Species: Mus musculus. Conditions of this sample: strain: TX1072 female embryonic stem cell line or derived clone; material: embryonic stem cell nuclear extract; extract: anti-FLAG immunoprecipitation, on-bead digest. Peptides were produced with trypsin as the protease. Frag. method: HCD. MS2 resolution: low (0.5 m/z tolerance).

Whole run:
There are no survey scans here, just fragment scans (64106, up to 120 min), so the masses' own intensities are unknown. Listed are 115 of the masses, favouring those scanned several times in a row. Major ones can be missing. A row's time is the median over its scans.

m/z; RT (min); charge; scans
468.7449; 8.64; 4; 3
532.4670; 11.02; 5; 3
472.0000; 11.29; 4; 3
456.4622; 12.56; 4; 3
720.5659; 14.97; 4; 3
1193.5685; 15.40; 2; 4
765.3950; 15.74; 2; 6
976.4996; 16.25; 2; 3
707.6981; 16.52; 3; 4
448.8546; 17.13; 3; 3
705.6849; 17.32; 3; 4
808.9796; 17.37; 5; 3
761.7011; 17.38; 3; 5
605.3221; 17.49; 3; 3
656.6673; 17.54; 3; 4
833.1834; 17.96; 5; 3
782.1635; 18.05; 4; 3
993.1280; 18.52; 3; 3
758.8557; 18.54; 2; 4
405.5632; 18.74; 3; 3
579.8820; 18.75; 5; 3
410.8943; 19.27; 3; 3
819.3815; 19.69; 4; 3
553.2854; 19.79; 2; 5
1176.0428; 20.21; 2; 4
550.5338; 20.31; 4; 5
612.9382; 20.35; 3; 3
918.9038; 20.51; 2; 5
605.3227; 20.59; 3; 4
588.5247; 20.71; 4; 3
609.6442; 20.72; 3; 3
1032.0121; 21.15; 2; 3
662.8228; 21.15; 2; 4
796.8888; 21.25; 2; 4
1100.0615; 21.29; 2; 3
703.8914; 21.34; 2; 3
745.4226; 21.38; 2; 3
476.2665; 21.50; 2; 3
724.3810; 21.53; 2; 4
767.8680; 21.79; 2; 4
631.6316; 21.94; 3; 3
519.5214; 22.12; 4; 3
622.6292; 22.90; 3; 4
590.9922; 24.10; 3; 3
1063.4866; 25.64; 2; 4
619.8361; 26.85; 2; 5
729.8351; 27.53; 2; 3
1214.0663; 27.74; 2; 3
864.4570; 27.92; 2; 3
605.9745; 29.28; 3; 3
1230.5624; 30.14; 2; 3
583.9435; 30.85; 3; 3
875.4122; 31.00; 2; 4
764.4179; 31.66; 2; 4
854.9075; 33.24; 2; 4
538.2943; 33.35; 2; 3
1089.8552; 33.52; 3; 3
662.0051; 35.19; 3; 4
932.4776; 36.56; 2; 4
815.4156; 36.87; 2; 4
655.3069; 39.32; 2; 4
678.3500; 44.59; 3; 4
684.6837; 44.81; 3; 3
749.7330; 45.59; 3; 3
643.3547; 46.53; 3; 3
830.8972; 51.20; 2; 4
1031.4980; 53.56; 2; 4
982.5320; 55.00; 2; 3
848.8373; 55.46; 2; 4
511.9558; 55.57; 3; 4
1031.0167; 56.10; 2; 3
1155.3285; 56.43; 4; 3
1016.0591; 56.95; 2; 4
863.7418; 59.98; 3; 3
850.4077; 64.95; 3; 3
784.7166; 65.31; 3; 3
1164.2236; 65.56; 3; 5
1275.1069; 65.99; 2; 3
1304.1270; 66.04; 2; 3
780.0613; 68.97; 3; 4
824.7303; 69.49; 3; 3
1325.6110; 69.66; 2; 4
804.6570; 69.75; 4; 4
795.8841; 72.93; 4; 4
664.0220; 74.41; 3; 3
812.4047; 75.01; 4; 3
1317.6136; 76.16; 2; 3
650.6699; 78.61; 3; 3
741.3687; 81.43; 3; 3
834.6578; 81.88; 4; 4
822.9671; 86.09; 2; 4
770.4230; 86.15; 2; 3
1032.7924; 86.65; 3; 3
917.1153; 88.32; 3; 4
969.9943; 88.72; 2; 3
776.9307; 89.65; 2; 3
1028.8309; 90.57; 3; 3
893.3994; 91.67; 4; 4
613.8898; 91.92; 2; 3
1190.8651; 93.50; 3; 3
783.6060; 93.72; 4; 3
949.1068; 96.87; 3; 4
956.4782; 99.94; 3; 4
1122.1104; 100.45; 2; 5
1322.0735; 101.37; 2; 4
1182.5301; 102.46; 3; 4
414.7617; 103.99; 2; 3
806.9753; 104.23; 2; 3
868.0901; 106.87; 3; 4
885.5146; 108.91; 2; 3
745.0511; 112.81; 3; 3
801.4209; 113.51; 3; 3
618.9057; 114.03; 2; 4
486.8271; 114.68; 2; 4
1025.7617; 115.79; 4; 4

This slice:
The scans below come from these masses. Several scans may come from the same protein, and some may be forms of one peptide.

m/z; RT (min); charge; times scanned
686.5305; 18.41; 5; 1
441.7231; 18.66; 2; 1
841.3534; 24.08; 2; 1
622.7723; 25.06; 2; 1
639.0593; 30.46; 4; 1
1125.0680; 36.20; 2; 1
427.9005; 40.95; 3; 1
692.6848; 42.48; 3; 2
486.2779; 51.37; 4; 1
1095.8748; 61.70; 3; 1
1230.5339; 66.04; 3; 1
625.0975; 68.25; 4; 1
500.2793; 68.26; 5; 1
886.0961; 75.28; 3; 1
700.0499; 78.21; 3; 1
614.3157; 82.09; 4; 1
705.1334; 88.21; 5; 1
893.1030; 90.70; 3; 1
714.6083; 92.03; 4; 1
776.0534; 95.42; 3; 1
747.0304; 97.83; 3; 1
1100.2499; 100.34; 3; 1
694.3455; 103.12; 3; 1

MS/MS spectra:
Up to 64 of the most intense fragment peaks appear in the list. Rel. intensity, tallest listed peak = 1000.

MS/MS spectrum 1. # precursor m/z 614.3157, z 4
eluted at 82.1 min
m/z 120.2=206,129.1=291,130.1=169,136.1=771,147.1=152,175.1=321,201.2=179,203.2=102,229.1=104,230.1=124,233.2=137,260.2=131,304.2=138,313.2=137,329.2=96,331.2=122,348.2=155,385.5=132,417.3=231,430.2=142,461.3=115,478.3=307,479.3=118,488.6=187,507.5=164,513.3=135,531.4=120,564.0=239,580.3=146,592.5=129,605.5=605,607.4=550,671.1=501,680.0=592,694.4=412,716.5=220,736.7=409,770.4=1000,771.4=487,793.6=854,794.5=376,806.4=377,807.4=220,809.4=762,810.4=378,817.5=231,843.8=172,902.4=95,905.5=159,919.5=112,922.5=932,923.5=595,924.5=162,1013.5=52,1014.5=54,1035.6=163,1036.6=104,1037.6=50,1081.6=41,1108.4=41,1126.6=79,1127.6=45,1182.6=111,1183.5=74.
Call: KFAVEEGDHLTMLNVYEAFIK
P(correct): 99%
Protein: Probable ATP-dependent RNA helicase DHX35 (Dhx35, A2ACQ1)
Fragment matches: 120.2 imm(F) | 129.1 y1-H2O | 136.1 imm(Y) | 147.1 y1 | 260.2 y2 | 304.2 y5(2+) | 329.2 b3-H2O | 461.3 y4-NH3 | 478.3 y4 | 479.3 y4 M+1 | 507.5 b9(2+) | 564.0 b10(2+) | 605.5 b11-H2O(2+) or y10-H2O(2+) | 607.4 y5 | 680.0 b12(2+) | 736.7 b13(2+) | 770.4 y6 | 771.4 y6 M+1 | 793.6 b14(2+) | 1013.5 b9 | 1108.4 b10-H2O | 1126.6 b10 | 1127.6 b10 M+1

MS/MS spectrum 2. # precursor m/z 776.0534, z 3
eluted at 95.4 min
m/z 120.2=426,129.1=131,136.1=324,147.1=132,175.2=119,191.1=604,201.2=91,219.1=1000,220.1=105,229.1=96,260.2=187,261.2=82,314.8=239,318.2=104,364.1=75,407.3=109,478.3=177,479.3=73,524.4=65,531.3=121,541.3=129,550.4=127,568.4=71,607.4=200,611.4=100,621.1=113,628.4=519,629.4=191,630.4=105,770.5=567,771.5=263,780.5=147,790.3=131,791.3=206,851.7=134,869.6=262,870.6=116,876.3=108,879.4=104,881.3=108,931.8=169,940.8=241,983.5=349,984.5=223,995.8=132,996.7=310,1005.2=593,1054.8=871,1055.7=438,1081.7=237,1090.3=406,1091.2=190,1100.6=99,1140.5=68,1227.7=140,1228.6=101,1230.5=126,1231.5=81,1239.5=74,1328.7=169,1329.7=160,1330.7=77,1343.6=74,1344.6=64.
Compared with scan 1, this peptide measures about 128.10 Da lighter. Shared peaks include that scan's y1, y2, y4, y5 and y6.
Call: FAVEEGDHLTMLNVYEAFIK
P(correct): 99%
Protein: Probable ATP-dependent RNA helicase DHX35 (Dhx35, A2ACQ1)
Fragment matches: 120.2 imm(F) | 129.1 y1-H2O | 136.1 imm(Y) | 147.1 y1 | 191.1 a2 | 201.2 b2-H2O | 219.1 b2 | 260.2 y2 | 318.2 b3 | 407.3 y3 | 478.3 y4 | 479.3 y4 M+1 | 541.3 b10-H2O(2+) | 550.4 b10(2+) | 607.4 y5 | 770.5 y6 | 771.5 y6 M+1 | 790.3 y13(2+) | 851.7 b15-H2O(2+) | 869.6 y7 | 870.6 y7 M+1 | 876.3 y15(2+) | 940.8 y16(2+) | 983.5 y8 | 984.5 y8 M+1 | 1005.2 y17(2+) | 1054.8 y18(2+) | 1081.7 b19-H2O(2+) or y19-NH3(2+) | 1090.3 y19(2+) | 1227.7 y10 | 1228.6 y10 M+1 | 1230.5 b11 | 1231.5 b11 M+1 | 1328.7 y11 | 1329.7 y11 M+1 | 1343.6 b12 | 1344.6 b12 M+1

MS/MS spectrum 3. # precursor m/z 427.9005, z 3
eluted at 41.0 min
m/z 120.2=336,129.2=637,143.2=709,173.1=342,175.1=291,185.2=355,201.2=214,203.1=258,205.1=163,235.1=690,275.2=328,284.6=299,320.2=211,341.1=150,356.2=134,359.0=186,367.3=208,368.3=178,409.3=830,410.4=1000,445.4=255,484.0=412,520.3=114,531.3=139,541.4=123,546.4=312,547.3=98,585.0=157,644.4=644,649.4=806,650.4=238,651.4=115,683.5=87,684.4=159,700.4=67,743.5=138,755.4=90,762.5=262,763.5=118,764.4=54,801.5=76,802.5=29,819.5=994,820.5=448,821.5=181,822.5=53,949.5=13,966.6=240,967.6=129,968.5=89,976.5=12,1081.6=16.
Call: LSDFGLCTGLKK
P(correct): 99%
Protein: Serine/threonine-protein kinase 38 (Stk38, Q91VJ4) (or a close relative)
Fragment matches: 120.2 imm(F) | 129.2 y1-H2O | 173.1 a2 | 201.2 b2 | 275.2 y2 | 410.4 y8(2+) | 445.4 y4 | 484.0 y9(2+) | 520.3 b5 | 541.4 y10(2+) | 546.4 y5 | 547.3 y5 M+1 | 585.0 y11(2+) | 649.4 y6 | 650.4 y6 M+1 | 762.5 y7 | 763.5 y7 M+1 | 801.5 y8-H2O | 819.5 y8 | 820.5 y8 M+1 | 966.6 y9 | 967.6 y9 M+1 | 1081.6 y10

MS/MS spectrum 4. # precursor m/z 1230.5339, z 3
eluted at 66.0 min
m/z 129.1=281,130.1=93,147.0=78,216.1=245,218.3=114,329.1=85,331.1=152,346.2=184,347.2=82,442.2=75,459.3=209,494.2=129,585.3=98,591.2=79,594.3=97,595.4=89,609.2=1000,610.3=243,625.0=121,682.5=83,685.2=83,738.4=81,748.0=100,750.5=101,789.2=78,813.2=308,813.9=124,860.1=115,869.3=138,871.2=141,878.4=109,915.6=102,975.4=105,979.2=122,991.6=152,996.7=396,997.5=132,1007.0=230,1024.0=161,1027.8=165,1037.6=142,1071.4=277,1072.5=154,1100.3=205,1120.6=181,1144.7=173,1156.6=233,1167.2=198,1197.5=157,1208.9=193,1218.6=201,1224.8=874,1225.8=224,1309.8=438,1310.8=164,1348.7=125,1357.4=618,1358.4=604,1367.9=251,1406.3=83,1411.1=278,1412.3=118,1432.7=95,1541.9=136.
Call: SKDYDPYSDGETCSQGSEDNFDKELQQYIQAK picked at isotope +1
P(correct): 75%
Also possible: SKDYDPYSDGETCSQGSEDN[+0.9840]FDKELQQYIQAK 5%; SKDYDPYSDGETCSQ[+0.9840]GSEDNFDKELQQYIQAK 5%
Protein: Zinc finger CCCH domain-containing protein 8 (Zc3h8, Q9JJ48)
Fragment matches, taking the likeliest candidate: 129.1 y1-H2O | 147.0 y1 | 216.1 b2 | 218.3 y2 | 331.1 b3 | 346.2 y3 | 442.2 y4-NH3 | 459.3 y4 | 494.2 b4 | 591.2 b5-H2O | 609.2 b5 | 610.3 b5 M+1 | 625.0 y10(2+) | 682.5 y11(2+) | 750.5 y6 | 813.2 y13(2+) | 869.3 b7 | 878.4 y7 | 975.4 b18(2+) | 991.6 y8 | 1007.0 y17(2+) | 1024.0 b19-H2O(2+) | 1071.4 b9 | 1072.5 b9 M+1 | 1120.6 y9 | 1309.8 y23(2+) | 1406.3 b25(2+) | 1411.1 y25(2+)

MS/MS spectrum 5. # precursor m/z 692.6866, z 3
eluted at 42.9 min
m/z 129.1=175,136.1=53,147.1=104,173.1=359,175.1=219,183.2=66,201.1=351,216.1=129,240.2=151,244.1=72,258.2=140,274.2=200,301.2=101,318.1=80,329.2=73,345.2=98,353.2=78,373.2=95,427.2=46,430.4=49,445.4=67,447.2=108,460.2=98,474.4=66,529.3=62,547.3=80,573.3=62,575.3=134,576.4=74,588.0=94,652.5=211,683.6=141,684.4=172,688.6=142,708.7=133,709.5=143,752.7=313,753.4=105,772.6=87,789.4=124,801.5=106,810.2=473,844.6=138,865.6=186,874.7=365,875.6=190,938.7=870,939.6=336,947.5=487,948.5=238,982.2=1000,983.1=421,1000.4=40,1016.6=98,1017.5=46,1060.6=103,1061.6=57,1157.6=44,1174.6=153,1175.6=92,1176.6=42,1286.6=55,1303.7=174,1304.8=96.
Call: ISGAEDSIENIGTTIKENGK
P(correct): 99%
Protein: LINE-1 retrotransposable element ORF1 protein (O08905)
Fragment matches: 129.1 y1-H2O | 147.1 y1 | 173.1 a2 | 183.2 b2-H2O | 201.1 b2 | 240.2 b3-H2O | 258.2 b3 | 301.2 y3-NH3 or a4 | 318.1 y3 | 329.2 b4 | 447.2 y4 | 474.4 y9(2+) | 573.3 b6 | 575.3 y5 | 588.0 y11(2+) | 652.5 y12(2+) | 708.7 y13(2+) | 752.7 y14(2+) | 789.4 y7 | 810.2 y15(2+) | 865.6 y16-H2O(2+) | 874.7 y16(2+) | 938.7 y18(2+) | 947.5 y9 | 948.5 y9 M+1 | 982.2 y19(2+) | 1016.6 b10 | 1017.5 b10 M+1 | 1060.6 y10 | 1061.6 y10 M+1 | 1157.6 y11-NH3 | 1174.6 y11 | 1175.6 y11 M+1 | 1286.6 y12-NH3 | 1303.7 y12 | 1304.8 y12 M+1

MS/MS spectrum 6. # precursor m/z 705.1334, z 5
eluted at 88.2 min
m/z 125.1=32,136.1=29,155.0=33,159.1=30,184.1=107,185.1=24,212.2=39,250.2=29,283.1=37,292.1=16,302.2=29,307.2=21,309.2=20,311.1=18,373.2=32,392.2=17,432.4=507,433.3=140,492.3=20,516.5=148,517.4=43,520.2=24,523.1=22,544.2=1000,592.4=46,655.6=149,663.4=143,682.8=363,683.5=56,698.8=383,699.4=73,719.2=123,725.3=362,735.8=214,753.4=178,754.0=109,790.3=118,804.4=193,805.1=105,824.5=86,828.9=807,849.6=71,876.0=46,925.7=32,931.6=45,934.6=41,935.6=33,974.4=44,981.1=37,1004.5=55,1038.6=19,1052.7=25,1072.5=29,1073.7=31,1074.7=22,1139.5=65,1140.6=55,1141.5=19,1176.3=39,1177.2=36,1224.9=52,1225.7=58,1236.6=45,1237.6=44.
Call: none found

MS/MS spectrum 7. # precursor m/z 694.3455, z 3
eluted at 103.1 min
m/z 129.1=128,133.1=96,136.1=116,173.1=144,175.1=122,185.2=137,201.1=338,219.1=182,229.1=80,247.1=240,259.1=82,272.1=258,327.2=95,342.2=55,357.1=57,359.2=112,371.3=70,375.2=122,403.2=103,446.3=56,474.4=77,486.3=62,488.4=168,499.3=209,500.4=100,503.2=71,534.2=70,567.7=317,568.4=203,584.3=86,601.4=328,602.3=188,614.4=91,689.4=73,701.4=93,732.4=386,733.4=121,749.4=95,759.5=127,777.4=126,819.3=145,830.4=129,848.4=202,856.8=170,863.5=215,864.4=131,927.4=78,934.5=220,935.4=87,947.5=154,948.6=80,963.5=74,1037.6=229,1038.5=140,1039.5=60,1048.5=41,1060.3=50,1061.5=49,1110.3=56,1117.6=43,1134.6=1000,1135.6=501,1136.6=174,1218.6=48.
Call: VFVGATDSAVPCAMMLELAR
P(correct): 99%
Protein: Glutaminyl-peptide cyclotransferase (Qpct, Q9CYK2)
Fragment matches: 175.1 y1 | 219.1 a2 | 247.1 b2 | 342.2 y3-NH3 | 359.2 y3 | 375.2 a4 | 403.2 b4 | 446.3 a5 | 488.4 y4 | 567.7 y10(2+) | 601.4 y5 | 732.4 y6 | 733.4 y6 M+1 | 749.4 a8 | 777.4 b8 | 830.4 b9-H2O | 848.4 b9 | 863.5 y7 | 864.4 y7 M+1 | 934.5 y8 | 935.4 y8 M+1 | 947.5 b10 | 948.6 b10 M+1 | 1037.6 y9 | 1038.5 y9 M+1 | 1117.6 y10-NH3 | 1134.6 y10 | 1135.6 y10 M+1 | 1218.6 b13

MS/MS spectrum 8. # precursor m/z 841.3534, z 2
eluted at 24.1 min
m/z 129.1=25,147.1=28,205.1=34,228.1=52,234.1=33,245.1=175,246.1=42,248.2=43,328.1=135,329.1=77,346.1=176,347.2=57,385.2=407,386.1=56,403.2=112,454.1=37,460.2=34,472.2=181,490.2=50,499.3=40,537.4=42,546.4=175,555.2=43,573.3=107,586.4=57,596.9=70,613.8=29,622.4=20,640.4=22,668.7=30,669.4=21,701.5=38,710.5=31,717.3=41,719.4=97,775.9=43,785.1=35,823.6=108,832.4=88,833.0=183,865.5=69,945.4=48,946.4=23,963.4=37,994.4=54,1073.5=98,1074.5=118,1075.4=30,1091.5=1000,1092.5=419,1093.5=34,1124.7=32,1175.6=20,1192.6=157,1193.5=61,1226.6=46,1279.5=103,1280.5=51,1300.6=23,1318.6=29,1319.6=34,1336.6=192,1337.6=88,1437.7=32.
Call: [+42.0106]-AMTGSTPCSSMSNHTK
P(correct): 99%
Protein: Serine/threonine-protein kinase 38 (Stk38, Q91VJ4)
Fragment matches: 129.1 y1-H2O | 147.1 y1 | 228.1 b2-NH3 | 245.1 b2 | 248.2 y2 | 328.1 b3-H2O | 346.1 b3 | 385.2 y3 | 403.2 b4 | 472.2 b5-H2O | 490.2 b5 | 499.3 y4 | 546.4 y10(2+) | 573.3 b6-H2O | 586.4 y5 | 596.9 y11(2+) | 640.4 y12(2+) | 717.3 y6 | 719.4 y14(2+) | 832.4 prec-H2O(2+) | 994.4 y9 | 1073.5 y10-H2O | 1074.5 y10-NH3 | 1075.4 y10-NH3 M+1 | 1091.5 y10 | 1092.5 y10 M+1 | 1175.6 y11-NH3 | 1192.6 y11 | 1193.5 y11 M+1 | 1279.5 y12 | 1318.6 y13-H2O | 1319.6 y13-NH3 | 1336.6 y13 | 1337.6 y13 M+1 | 1437.7 y14

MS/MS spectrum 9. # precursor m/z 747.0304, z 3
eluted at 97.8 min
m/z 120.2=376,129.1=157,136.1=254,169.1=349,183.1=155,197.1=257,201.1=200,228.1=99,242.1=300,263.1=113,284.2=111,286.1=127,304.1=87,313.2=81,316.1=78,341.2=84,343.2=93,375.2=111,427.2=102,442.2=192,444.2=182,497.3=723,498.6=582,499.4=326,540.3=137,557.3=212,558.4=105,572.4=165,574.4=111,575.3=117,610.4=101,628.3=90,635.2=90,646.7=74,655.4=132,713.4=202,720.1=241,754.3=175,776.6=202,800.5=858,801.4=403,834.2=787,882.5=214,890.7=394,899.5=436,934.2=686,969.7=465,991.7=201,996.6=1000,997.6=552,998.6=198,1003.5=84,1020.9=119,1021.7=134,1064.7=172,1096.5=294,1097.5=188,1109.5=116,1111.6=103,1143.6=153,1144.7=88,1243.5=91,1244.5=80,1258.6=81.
Call: LQAEDYNFDFPVSCLPGPVK
P(correct): 99%
Protein: Sphingomyelin phosphodiesterase 4 (Smpd4, Q6ZPR5)
Fragment matches: 120.2 imm(F) | 129.1 y1-H2O | 136.1 imm(Y) | 228.1 y2-H2O | 242.1 b2 | 313.2 b3 | 343.2 y3 | 442.2 b4 | 497.3 y5 | 498.6 y10(2+) | 540.3 b5-NH3 | 557.3 b5 | 558.4 b5 M+1 | 572.4 y11(2+) | 610.4 y6 | 713.4 y7 | 800.5 y8 | 801.4 y8 M+1 | 882.5 y9-NH3 | 899.5 y9 | 996.6 y10 | 1096.5 b9 | 1097.5 b9 M+1 | 1143.6 y11 | 1144.7 y11 M+1 | 1243.5 b10 | 1244.5 b10 M+1 | 1258.6 y12

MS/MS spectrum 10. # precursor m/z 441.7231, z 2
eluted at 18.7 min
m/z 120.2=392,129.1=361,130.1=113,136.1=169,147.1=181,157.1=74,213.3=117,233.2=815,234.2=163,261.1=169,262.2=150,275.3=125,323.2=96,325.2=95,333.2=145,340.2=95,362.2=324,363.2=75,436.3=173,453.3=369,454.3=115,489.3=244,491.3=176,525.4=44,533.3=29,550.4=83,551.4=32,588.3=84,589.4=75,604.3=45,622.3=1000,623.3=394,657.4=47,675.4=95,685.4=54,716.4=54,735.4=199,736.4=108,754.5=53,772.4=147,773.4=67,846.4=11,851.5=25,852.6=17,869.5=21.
Call: FIMESGAK
P(correct): 98%
Protein: Small ribosomal subunit protein uS3 (Rps3, P62908)
Fragment matches: 129.1 y1-H2O | 147.1 y1 | 233.2 a2 | 261.1 b2 | 275.3 y3 | 362.2 y4 | 363.2 y4 M+1 | 491.3 y5 | 604.3 y6-H2O | 622.3 y6 | 623.3 y6 M+1 | 735.4 y7 | 736.4 b7

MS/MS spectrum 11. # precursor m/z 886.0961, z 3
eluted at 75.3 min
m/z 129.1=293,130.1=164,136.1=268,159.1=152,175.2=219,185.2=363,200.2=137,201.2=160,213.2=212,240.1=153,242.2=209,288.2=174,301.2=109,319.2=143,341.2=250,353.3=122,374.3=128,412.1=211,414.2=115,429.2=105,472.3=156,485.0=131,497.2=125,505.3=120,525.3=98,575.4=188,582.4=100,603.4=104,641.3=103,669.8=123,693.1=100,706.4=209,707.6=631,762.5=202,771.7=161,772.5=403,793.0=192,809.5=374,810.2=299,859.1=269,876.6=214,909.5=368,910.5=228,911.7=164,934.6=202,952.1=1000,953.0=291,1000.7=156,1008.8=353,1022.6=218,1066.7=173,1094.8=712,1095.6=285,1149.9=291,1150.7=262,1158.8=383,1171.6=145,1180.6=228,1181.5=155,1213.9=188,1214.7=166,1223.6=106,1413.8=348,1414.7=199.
Call: VLQQGDIGECAEPYMIFKEADATK
P(correct): 99%
Protein: Dedicator of cytokinesis protein 7 (Dock7, Q8R1A4)
Fragment matches: 129.1 y1-H2O | 136.1 imm(Y) | 185.2 a2 | 213.2 b2 | 301.2 y3-H2O | 319.2 y3 | 341.2 b3 | 472.3 y12(3+) | 505.3 y5 | 641.3 b6 | 707.6 y12(2+) | 762.5 y7 | 859.1 y15(2+) | 909.5 y8 | 910.5 y8 M+1 | 952.1 y17(2+) | 1008.8 y18(2+) | 1022.6 y9 | 1094.8 y20(2+) | 1158.8 y21(2+) | 1413.8 y12 | 1414.7 y12 M+1

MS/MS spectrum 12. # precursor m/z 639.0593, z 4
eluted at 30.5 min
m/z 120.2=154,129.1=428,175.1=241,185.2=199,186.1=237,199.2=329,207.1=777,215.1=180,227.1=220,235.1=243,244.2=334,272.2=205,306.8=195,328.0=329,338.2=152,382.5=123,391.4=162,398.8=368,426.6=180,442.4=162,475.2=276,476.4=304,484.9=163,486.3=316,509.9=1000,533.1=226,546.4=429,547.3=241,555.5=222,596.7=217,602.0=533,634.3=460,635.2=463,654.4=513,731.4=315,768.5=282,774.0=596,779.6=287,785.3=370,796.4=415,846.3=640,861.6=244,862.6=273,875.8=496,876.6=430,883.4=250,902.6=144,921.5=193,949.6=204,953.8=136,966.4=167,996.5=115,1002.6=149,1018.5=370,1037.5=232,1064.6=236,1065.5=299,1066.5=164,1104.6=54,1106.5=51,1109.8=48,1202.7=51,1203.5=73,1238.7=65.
Call: SFESVDREDHIELLSPSHHYR
P(correct): 99%
Protein: Hormonally up-regulated neu tumor-associated kinase (Hunk, O88866)
Fragment matches: 120.2 imm(F) | 175.1 y1 | 207.1 a2 | 235.1 b2 | 306.8 y4(2+) | 338.2 y2 | 398.8 y6(2+) | 442.4 y7(2+) | 475.2 y3 | 555.5 y9(2+) | 602.0 b10(2+) | 774.0 y19(3+) | 779.6 b13(2+) | 796.4 y6 | 883.4 y7 | 996.5 y8 | 1002.6 y16(2+) | 1037.5 a9 | 1065.5 b9 | 1066.5 b9 M+1 | 1109.8 y9 | 1202.7 b10 | 1238.7 y10

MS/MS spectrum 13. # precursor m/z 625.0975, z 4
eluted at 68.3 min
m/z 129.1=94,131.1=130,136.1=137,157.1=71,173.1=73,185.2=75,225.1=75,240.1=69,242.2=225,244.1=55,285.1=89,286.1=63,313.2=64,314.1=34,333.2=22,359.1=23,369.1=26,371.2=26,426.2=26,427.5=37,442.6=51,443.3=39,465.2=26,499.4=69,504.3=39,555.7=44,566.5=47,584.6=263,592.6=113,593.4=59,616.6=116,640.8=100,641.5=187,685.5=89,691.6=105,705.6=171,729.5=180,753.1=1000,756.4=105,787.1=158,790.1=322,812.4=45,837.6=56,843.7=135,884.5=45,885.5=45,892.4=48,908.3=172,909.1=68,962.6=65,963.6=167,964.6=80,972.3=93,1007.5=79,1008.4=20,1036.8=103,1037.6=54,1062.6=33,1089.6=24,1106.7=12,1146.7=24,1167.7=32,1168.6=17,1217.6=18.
Call: LQAIEKELYELGLLKDHSLER
P(correct): 99%
Protein: Glutaminyl-peptide cyclotransferase (Qpct, Q9CYK2)
Fragment matches: 136.1 imm(Y) | 225.1 b2-NH3 | 242.2 b2 | 285.1 a3 | 313.2 b3 | 426.2 b4 | 499.4 y8(2+) | 504.3 y4 | 584.6 y10(2+) | 640.8 y11(2+) | 641.5 y5 | 685.5 b12-H2O(2+) or y17-H2O(3+) | 691.6 y17(3+) | 705.6 y12(2+) | 729.5 y18(3+) | 753.1 y19(3+) | 756.4 y6 | 787.1 y13(2+) | 812.4 b7 | 843.7 y14(2+) | 884.5 y7 | 908.3 y15(2+) | 972.3 y16(2+) | 1036.8 y17(2+) | 1167.7 y10 | 1168.6 y10 M+1 | 1217.6 b10

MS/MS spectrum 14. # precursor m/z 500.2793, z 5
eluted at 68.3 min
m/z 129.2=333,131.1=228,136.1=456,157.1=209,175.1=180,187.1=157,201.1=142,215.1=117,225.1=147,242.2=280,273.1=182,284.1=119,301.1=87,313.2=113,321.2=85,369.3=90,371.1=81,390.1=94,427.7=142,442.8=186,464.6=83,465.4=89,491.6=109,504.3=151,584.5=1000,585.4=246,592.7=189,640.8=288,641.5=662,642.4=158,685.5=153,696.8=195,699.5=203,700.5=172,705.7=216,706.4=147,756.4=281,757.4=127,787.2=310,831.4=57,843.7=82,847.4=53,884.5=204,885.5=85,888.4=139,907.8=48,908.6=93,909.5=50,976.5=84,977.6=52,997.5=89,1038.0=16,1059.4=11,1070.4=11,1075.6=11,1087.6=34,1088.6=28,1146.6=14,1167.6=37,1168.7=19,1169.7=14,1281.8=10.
The same neutral mass as scan 13, in a different charge state and at about the same time. Shared peaks include that scan's y7, y10, y10(2+), y11(2+), y12(2+), y13(2+), y14(2+) and y15(2+).
Call: LQAIEKELYELGLLKDHSLER
P(correct): 99%
Protein: Glutaminyl-peptide cyclotransferase (Qpct, Q9CYK2)
Fragment matches: 136.1 imm(Y) | 157.1 y1-H2O or b3(2+) | 175.1 y1 | 225.1 b2-NH3 | 242.2 b2 | 313.2 b3 | 321.2 y5(2+) | 390.1 y10(3+) | 427.7 y11(3+) | 442.8 y7(2+) | 504.3 y4 | 584.5 y10(2+) | 640.8 y11(2+) | 685.5 b12-H2O(2+) or y17-H2O(3+) | 705.7 y12(2+) | 756.4 y6 | 757.4 y6 M+1 | 787.2 y13(2+) | 843.7 y14(2+) | 884.5 y7 | 885.5 y7 M+1 | 907.8 y15(2+) | 997.5 y8 | 1167.6 y10 | 1168.7 y10 M+1

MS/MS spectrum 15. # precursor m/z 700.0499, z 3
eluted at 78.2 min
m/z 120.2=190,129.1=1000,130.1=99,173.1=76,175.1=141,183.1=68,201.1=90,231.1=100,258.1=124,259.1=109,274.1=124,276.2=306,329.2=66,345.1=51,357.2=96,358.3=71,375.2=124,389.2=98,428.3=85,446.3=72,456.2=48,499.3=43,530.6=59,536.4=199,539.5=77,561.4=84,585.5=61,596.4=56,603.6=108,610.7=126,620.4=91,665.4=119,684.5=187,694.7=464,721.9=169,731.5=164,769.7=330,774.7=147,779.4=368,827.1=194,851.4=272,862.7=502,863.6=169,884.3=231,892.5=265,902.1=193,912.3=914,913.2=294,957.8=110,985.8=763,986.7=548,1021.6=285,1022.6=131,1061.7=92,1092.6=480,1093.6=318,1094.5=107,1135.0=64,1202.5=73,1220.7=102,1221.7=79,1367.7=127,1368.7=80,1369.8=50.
Call: KFVADGIFKAELNEFLTR
P(correct): 99%
Protein: Small ribosomal subunit protein uS3 (Rps3, P62908)
Fragment matches: 120.2 imm(F) | 175.1 y1 | 258.1 b2-H2O or y2-H2O | 276.2 y2 or b2 | 357.2 b3-H2O | 375.2 b3 | 389.2 y3 | 428.3 b4-H2O | 446.3 b4 | 536.4 y4 | 539.5 b10(2+) | 561.4 b5 | 610.7 y10(2+) | 665.4 y5 | 684.5 y11(2+) | 731.5 b7 | 769.7 y13(2+) | 779.4 y6 | 827.1 y14(2+) | 862.7 y15(2+) | 892.5 y7 | 912.3 y16(2+) or b16(2+) | 985.8 y17(2+) | 1021.6 y8 | 1022.6 y8 M+1 | 1092.6 y9 | 1093.6 y9 M+1 | 1220.7 y10 | 1221.7 y10 M+1 | 1367.7 y11 | 1368.7 y11 M+1

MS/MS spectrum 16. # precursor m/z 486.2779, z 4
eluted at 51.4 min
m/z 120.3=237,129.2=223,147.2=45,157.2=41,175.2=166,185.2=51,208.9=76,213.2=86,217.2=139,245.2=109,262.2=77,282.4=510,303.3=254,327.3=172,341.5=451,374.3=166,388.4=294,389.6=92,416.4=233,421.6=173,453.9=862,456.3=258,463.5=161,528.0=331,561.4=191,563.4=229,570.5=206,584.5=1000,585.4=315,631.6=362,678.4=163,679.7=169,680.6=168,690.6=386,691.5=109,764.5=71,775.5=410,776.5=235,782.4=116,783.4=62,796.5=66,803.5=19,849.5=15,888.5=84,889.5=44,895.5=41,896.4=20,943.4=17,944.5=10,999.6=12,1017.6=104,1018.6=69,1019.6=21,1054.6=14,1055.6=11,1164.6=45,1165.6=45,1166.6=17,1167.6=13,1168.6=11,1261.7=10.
Call: RGIEKPPFELPDFIKR
P(correct): 99%
Protein: Splicing factor 3B subunit 2 (Sf3b2, Q3UJB0)
Fragment matches: 120.3 imm(F) | 129.2 a1 | 157.2 y1-H2O | 175.2 y1 | 208.9 y3(2+) | 282.4 y4(2+) | 303.3 y2 | 327.3 b3 | 341.5 b6(2+) | 388.4 y6(2+) | 416.4 y3 | 421.6 y10(3+) | 453.9 y11(3+) | 456.3 b4 | 463.5 b8(2+) | 528.0 b9(2+) | 563.4 y4 | 584.5 b10(2+) or b5 | 631.6 y10(2+) | 678.4 y5 | 679.7 y11(2+) | 690.6 b12(2+) | 775.5 y6 | 776.5 y6 M+1 | 888.5 y7 | 889.5 y7 M+1 | 1017.6 y8 | 1018.6 y8 M+1 | 1054.6 b9 | 1055.6 b9 M+1 | 1164.6 y9 | 1261.7 y10

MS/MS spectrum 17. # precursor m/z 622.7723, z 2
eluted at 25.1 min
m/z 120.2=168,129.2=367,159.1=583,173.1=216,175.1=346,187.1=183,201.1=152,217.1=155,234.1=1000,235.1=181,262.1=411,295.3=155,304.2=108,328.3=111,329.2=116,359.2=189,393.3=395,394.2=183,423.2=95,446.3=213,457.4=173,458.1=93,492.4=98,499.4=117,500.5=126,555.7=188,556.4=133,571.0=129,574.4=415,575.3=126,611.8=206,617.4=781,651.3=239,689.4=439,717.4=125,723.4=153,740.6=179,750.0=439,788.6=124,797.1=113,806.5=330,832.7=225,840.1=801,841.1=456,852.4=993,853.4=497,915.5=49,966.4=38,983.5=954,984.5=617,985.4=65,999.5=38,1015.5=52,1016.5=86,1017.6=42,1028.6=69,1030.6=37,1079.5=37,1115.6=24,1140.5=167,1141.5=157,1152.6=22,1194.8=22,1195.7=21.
Call: NFMYDQSPSR
P(correct): 99%
Protein: Nuclear distribution protein nudE homolog 1 (Nde1, Q9CZA6)
Fragment matches: 120.2 imm(F) | 175.1 y1 | 234.1 a2 | 262.1 y2 or b2 | 359.2 y3 | 393.3 b3 | 446.3 y4 | 492.4 y8(2+) | 574.4 y5 | 575.3 y5 M+1 | 689.4 y6 | 852.4 y7 | 853.4 y7 M+1 | 983.5 y8 | 984.5 y8 M+1

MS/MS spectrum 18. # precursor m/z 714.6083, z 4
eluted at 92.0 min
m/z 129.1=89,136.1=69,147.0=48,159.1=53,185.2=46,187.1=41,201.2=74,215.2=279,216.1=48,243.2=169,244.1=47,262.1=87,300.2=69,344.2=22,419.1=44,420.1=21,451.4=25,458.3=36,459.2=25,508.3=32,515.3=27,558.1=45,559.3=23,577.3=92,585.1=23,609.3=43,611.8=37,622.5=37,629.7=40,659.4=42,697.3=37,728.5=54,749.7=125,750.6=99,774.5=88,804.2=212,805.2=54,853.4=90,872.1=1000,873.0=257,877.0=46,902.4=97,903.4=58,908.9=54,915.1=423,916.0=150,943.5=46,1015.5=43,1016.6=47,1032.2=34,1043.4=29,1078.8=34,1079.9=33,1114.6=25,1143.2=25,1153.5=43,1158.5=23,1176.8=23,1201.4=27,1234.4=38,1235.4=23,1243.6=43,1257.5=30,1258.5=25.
Call: LEGFYGERFGEDVLEVIKDSNPVDK
P(correct): 99%
Protein: Dedicator of cytokinesis protein 7 (Dock7, Q8R1A4)
Fragment matches: 129.1 y1-H2O | 136.1 imm(Y) | 147.0 y1 | 215.2 a2 | 243.2 b2 | 262.1 y2 | 300.2 b3 | 344.2 y3-NH3 | 458.3 y4 | 508.3 y9(2+) | 659.4 y6 | 728.5 y13(2+) | 749.7 y20(3+) | 774.5 y7 | 804.2 y21(3+) | 872.1 y23(3+) | 902.4 y8 | 903.4 y8 M+1 | 915.1 y24(3+) | 1015.5 y9 | 1243.6 y11

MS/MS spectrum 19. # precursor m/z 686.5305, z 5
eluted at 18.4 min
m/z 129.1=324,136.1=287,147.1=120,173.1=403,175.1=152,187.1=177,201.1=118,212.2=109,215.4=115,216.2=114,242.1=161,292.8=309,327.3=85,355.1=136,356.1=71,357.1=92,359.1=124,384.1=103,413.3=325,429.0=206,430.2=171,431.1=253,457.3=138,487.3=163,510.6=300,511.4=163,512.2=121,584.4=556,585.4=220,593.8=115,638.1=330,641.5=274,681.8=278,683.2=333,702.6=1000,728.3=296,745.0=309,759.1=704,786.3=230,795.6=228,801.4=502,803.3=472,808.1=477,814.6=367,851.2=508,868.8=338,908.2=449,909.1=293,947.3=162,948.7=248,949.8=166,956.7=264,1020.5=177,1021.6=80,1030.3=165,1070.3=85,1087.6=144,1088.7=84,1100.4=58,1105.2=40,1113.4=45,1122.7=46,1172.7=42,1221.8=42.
Call: ISNVREPHSPDGNLPN[+0.9840]GGGGRPGCAYPGSPGPGTR
P(correct): 25%
Also possible: ISNVREPHSPDGNLPNGGGGRPGCAYPGSPGPGTR picked at isotope +1 5%
Protein: F-box only protein 46 (Fbxo46, Q8BG80), if the peptide is right
Fragment matches, taking the likeliest candidate: 136.1 imm(Y) | 173.1 a2 | 175.1 y1 | 201.1 b2 | 292.8 y6(2+) | 413.3 y9(2+) or y4-NH3 | 487.3 y5 | 584.4 y6 | 585.4 y6 M+1 | 683.2 prec-H2O(5+) | 702.6 b13(2+) | 728.3 y8 | 759.1 b14(2+) | 814.6 b25(3+) | 851.2 y19(2+) | 868.8 b26(3+) | 908.2 y20(2+) | 1020.5 b9 | 1021.6 b9 M+1 | 1070.3 y23(2+)

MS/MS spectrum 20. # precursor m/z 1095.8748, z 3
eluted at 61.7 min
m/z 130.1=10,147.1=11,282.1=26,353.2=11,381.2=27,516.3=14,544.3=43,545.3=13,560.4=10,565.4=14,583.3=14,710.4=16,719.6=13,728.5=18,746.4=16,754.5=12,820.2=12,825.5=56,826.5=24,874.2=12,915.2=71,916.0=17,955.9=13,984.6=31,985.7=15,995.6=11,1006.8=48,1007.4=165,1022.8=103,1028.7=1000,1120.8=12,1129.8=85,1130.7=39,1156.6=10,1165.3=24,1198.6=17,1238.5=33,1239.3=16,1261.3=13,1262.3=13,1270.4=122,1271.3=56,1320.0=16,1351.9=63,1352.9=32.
Call: ERMVEPENAVTITPLRPEDDYSPREWR
P(correct): 25%
Also possible: DCGASGFHVDVVVTGVVDACIFFGKDGTKNVK picked at isotope +1 20%
The evidence is split between these peptides.
Fragment matches, taking the likeliest candidate: 1006.8 y16-H2O(2+) | 1007.4 y16-NH3(2+) | 1022.8 b18-H2O(2+) | 1028.7 a9 | 1238.5 b11-H2O | 1239.3 b11-H2O M+1

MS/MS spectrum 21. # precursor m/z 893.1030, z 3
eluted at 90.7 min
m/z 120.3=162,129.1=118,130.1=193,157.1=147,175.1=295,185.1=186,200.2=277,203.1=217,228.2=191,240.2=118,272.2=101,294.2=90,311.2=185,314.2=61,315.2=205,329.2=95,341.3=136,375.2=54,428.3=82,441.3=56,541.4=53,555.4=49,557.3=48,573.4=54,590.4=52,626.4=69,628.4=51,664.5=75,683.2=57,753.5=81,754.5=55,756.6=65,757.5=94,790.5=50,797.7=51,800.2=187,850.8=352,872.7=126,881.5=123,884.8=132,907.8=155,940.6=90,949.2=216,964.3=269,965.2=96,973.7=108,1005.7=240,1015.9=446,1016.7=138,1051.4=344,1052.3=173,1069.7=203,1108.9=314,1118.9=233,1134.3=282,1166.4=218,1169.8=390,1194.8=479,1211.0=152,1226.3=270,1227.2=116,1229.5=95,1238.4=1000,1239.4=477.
Call: TTSGDDACNLTSFRPATLTVANFFK
P(correct): 99%
Protein: Dedicator of cytokinesis protein 7 (Dock7, Q8R1A4)
Fragment matches: 120.3 imm(F) | 129.1 y1-H2O | 130.1 y1-NH3 | 175.1 a2 | 185.1 b2-H2O | 203.1 b2 | 272.2 b3-H2O | 294.2 y2 | 329.2 b4-H2O | 441.3 y3 | 555.4 y4 | 626.4 y5 | 683.2 y12(2+) | 756.6 y13(2+) | 800.2 y14(2+) | 850.8 y15(2+) | 964.3 y17(2+) | 1015.9 y18(2+) | 1051.4 y19(2+) | 1108.9 y20(2+) | 1118.9 b22(2+) | 1166.4 b12 or y21(2+) | 1194.8 y22(2+) | 1238.4 y23(2+)

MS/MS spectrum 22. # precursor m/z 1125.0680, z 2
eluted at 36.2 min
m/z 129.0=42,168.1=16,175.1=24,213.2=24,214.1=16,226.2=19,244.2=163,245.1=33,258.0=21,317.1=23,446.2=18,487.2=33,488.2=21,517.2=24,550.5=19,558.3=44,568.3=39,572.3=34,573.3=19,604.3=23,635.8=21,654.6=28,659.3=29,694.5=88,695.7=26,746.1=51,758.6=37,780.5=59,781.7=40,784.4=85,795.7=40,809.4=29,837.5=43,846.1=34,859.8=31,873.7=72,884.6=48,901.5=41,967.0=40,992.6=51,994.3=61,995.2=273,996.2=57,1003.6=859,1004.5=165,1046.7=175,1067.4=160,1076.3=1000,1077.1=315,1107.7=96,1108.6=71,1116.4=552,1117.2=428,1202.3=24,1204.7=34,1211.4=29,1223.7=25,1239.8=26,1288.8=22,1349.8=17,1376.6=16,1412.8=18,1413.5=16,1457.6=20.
Call: no reliable match

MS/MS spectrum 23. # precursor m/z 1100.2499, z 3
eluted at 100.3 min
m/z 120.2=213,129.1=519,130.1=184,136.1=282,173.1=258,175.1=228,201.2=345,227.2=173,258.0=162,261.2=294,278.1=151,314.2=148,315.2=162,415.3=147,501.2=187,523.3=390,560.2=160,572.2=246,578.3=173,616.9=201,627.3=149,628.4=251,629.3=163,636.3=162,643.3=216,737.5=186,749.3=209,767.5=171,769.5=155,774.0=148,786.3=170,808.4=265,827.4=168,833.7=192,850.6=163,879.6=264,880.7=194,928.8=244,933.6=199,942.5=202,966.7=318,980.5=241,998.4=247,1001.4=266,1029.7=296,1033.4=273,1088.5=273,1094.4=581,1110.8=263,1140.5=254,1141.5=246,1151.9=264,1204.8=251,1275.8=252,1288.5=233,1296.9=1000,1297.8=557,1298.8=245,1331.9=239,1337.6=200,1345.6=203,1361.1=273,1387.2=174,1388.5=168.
Call: SIVDYKPSLDLLEQQHQLIQEALIFDNK picked at isotope +1
P(correct): 80%
Protein: Alpha-actinin-4 (Actn4, P57780), if the peptide is right
Fragment matches: 120.2 imm(F) | 129.1 y1-H2O | 136.1 imm(Y) | 173.1 a2 | 201.2 b2 | 261.2 y2 | 415.3 b4 | 523.3 y4 | 560.2 b5-H2O or b10(2+) | 578.3 b5 | 636.3 y5 | 737.5 b13(2+) | 749.3 y6 | 850.6 b22(3+) | 998.4 b17(2+) | 1094.4 prec-H2O(3+) | 1204.8 y20(2+) | 1296.9 y22(2+) | 1331.9 b23(2+) | 1361.1 y23(2+) | 1388.5 b24(2+)

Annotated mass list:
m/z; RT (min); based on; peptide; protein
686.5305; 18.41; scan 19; ISNVREPHSPDGNLPN[+0.9840]GGGGRPGCAYPGSPGPGTR (only a guess); Fbxo46, if the peptide is right
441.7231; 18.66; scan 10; FIMESGAK; Rps3
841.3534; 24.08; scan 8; [+42.0106]-AMTGSTPCSSMSNHTK; Stk38
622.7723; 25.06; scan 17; NFMYDQSPSR; Nde1
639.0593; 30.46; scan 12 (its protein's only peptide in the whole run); SFESVDREDHIELLSPSHHYR; Hunk (rests on one peptide)
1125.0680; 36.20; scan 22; unassigned; -
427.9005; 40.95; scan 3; LSDFGLCTGLKK; Stk38 (or a close relative)
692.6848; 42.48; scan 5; ISGAEDSIENIGTTIKENGK; LINE-1 retrotransposable element ORF1 protein (O08905)
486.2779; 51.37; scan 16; RGIEKPPFELPDFIKR; Sf3b2
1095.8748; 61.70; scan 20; ERMVEPENAVTITPLRPEDDYSPREWR (only a guess); -
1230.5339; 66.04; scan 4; SKDYDPYSDGETCSQGSEDNFDKELQQYIQAK picked at isotope +1 (modification uncertain); Zc3h8
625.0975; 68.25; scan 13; LQAIEKELYELGLLKDHSLER; Qpct
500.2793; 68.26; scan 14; LQAIEKELYELGLLKDHSLER; Qpct
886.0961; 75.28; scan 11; VLQQGDIGECAEPYMIFKEADATK; Dock7
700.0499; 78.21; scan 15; KFVADGIFKAELNEFLTR; Rps3
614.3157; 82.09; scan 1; KFAVEEGDHLTMLNVYEAFIK; Dhx35
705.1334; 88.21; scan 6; unassigned; -
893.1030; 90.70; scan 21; TTSGDDACNLTSFRPATLTVANFFK; Dock7
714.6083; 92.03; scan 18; LEGFYGERFGEDVLEVIKDSNPVDK; Dock7
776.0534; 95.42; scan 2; FAVEEGDHLTMLNVYEAFIK; Dhx35
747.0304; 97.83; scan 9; LQAEDYNFDFPVSCLPGPVK; Smpd4
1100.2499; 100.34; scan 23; SIVDYKPSLDLLEQQHQLIQEALIFDNK picked at isotope +1 (uncertain); Actn4, if the peptide is right
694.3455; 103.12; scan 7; VFVGATDSAVPCAMMLELAR; Qpct

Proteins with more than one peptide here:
- Scans 1 and 2: 2 peptides of Probable ATP-dependent RNA helicase DHX35 (Dhx35, A2ACQ1). These scans cover residues 537-557 of its 703 residues.
- Scans 3 and 8: 2 peptides of Serine/threonine-protein kinase 38 (Stk38, Q91VJ4). These scans cover residues 2-17 and 228-239 of its 465 residues. 1 of the peptides could also come from a close relative.
- Scans 7, 13 and 14: 2 peptides of Glutaminyl-peptide cyclotransferase (Qpct, Q9CYK2). These scans cover residues 154-173 and 272-292 of its 362 residues.
- Scans 10 and 15: 2 peptides of Small ribosomal subunit protein uS3 (Rps3, P62908). These scans cover residues 10-27 and 125-132 of its 243 residues.
- Scans 11, 18 and 21: 3 peptides of Dedicator of cytokinesis protein 7 (Dock7, Q8R1A4). These scans cover residues 349-372, 450-474 and 1867-1891 of its 2130 residues.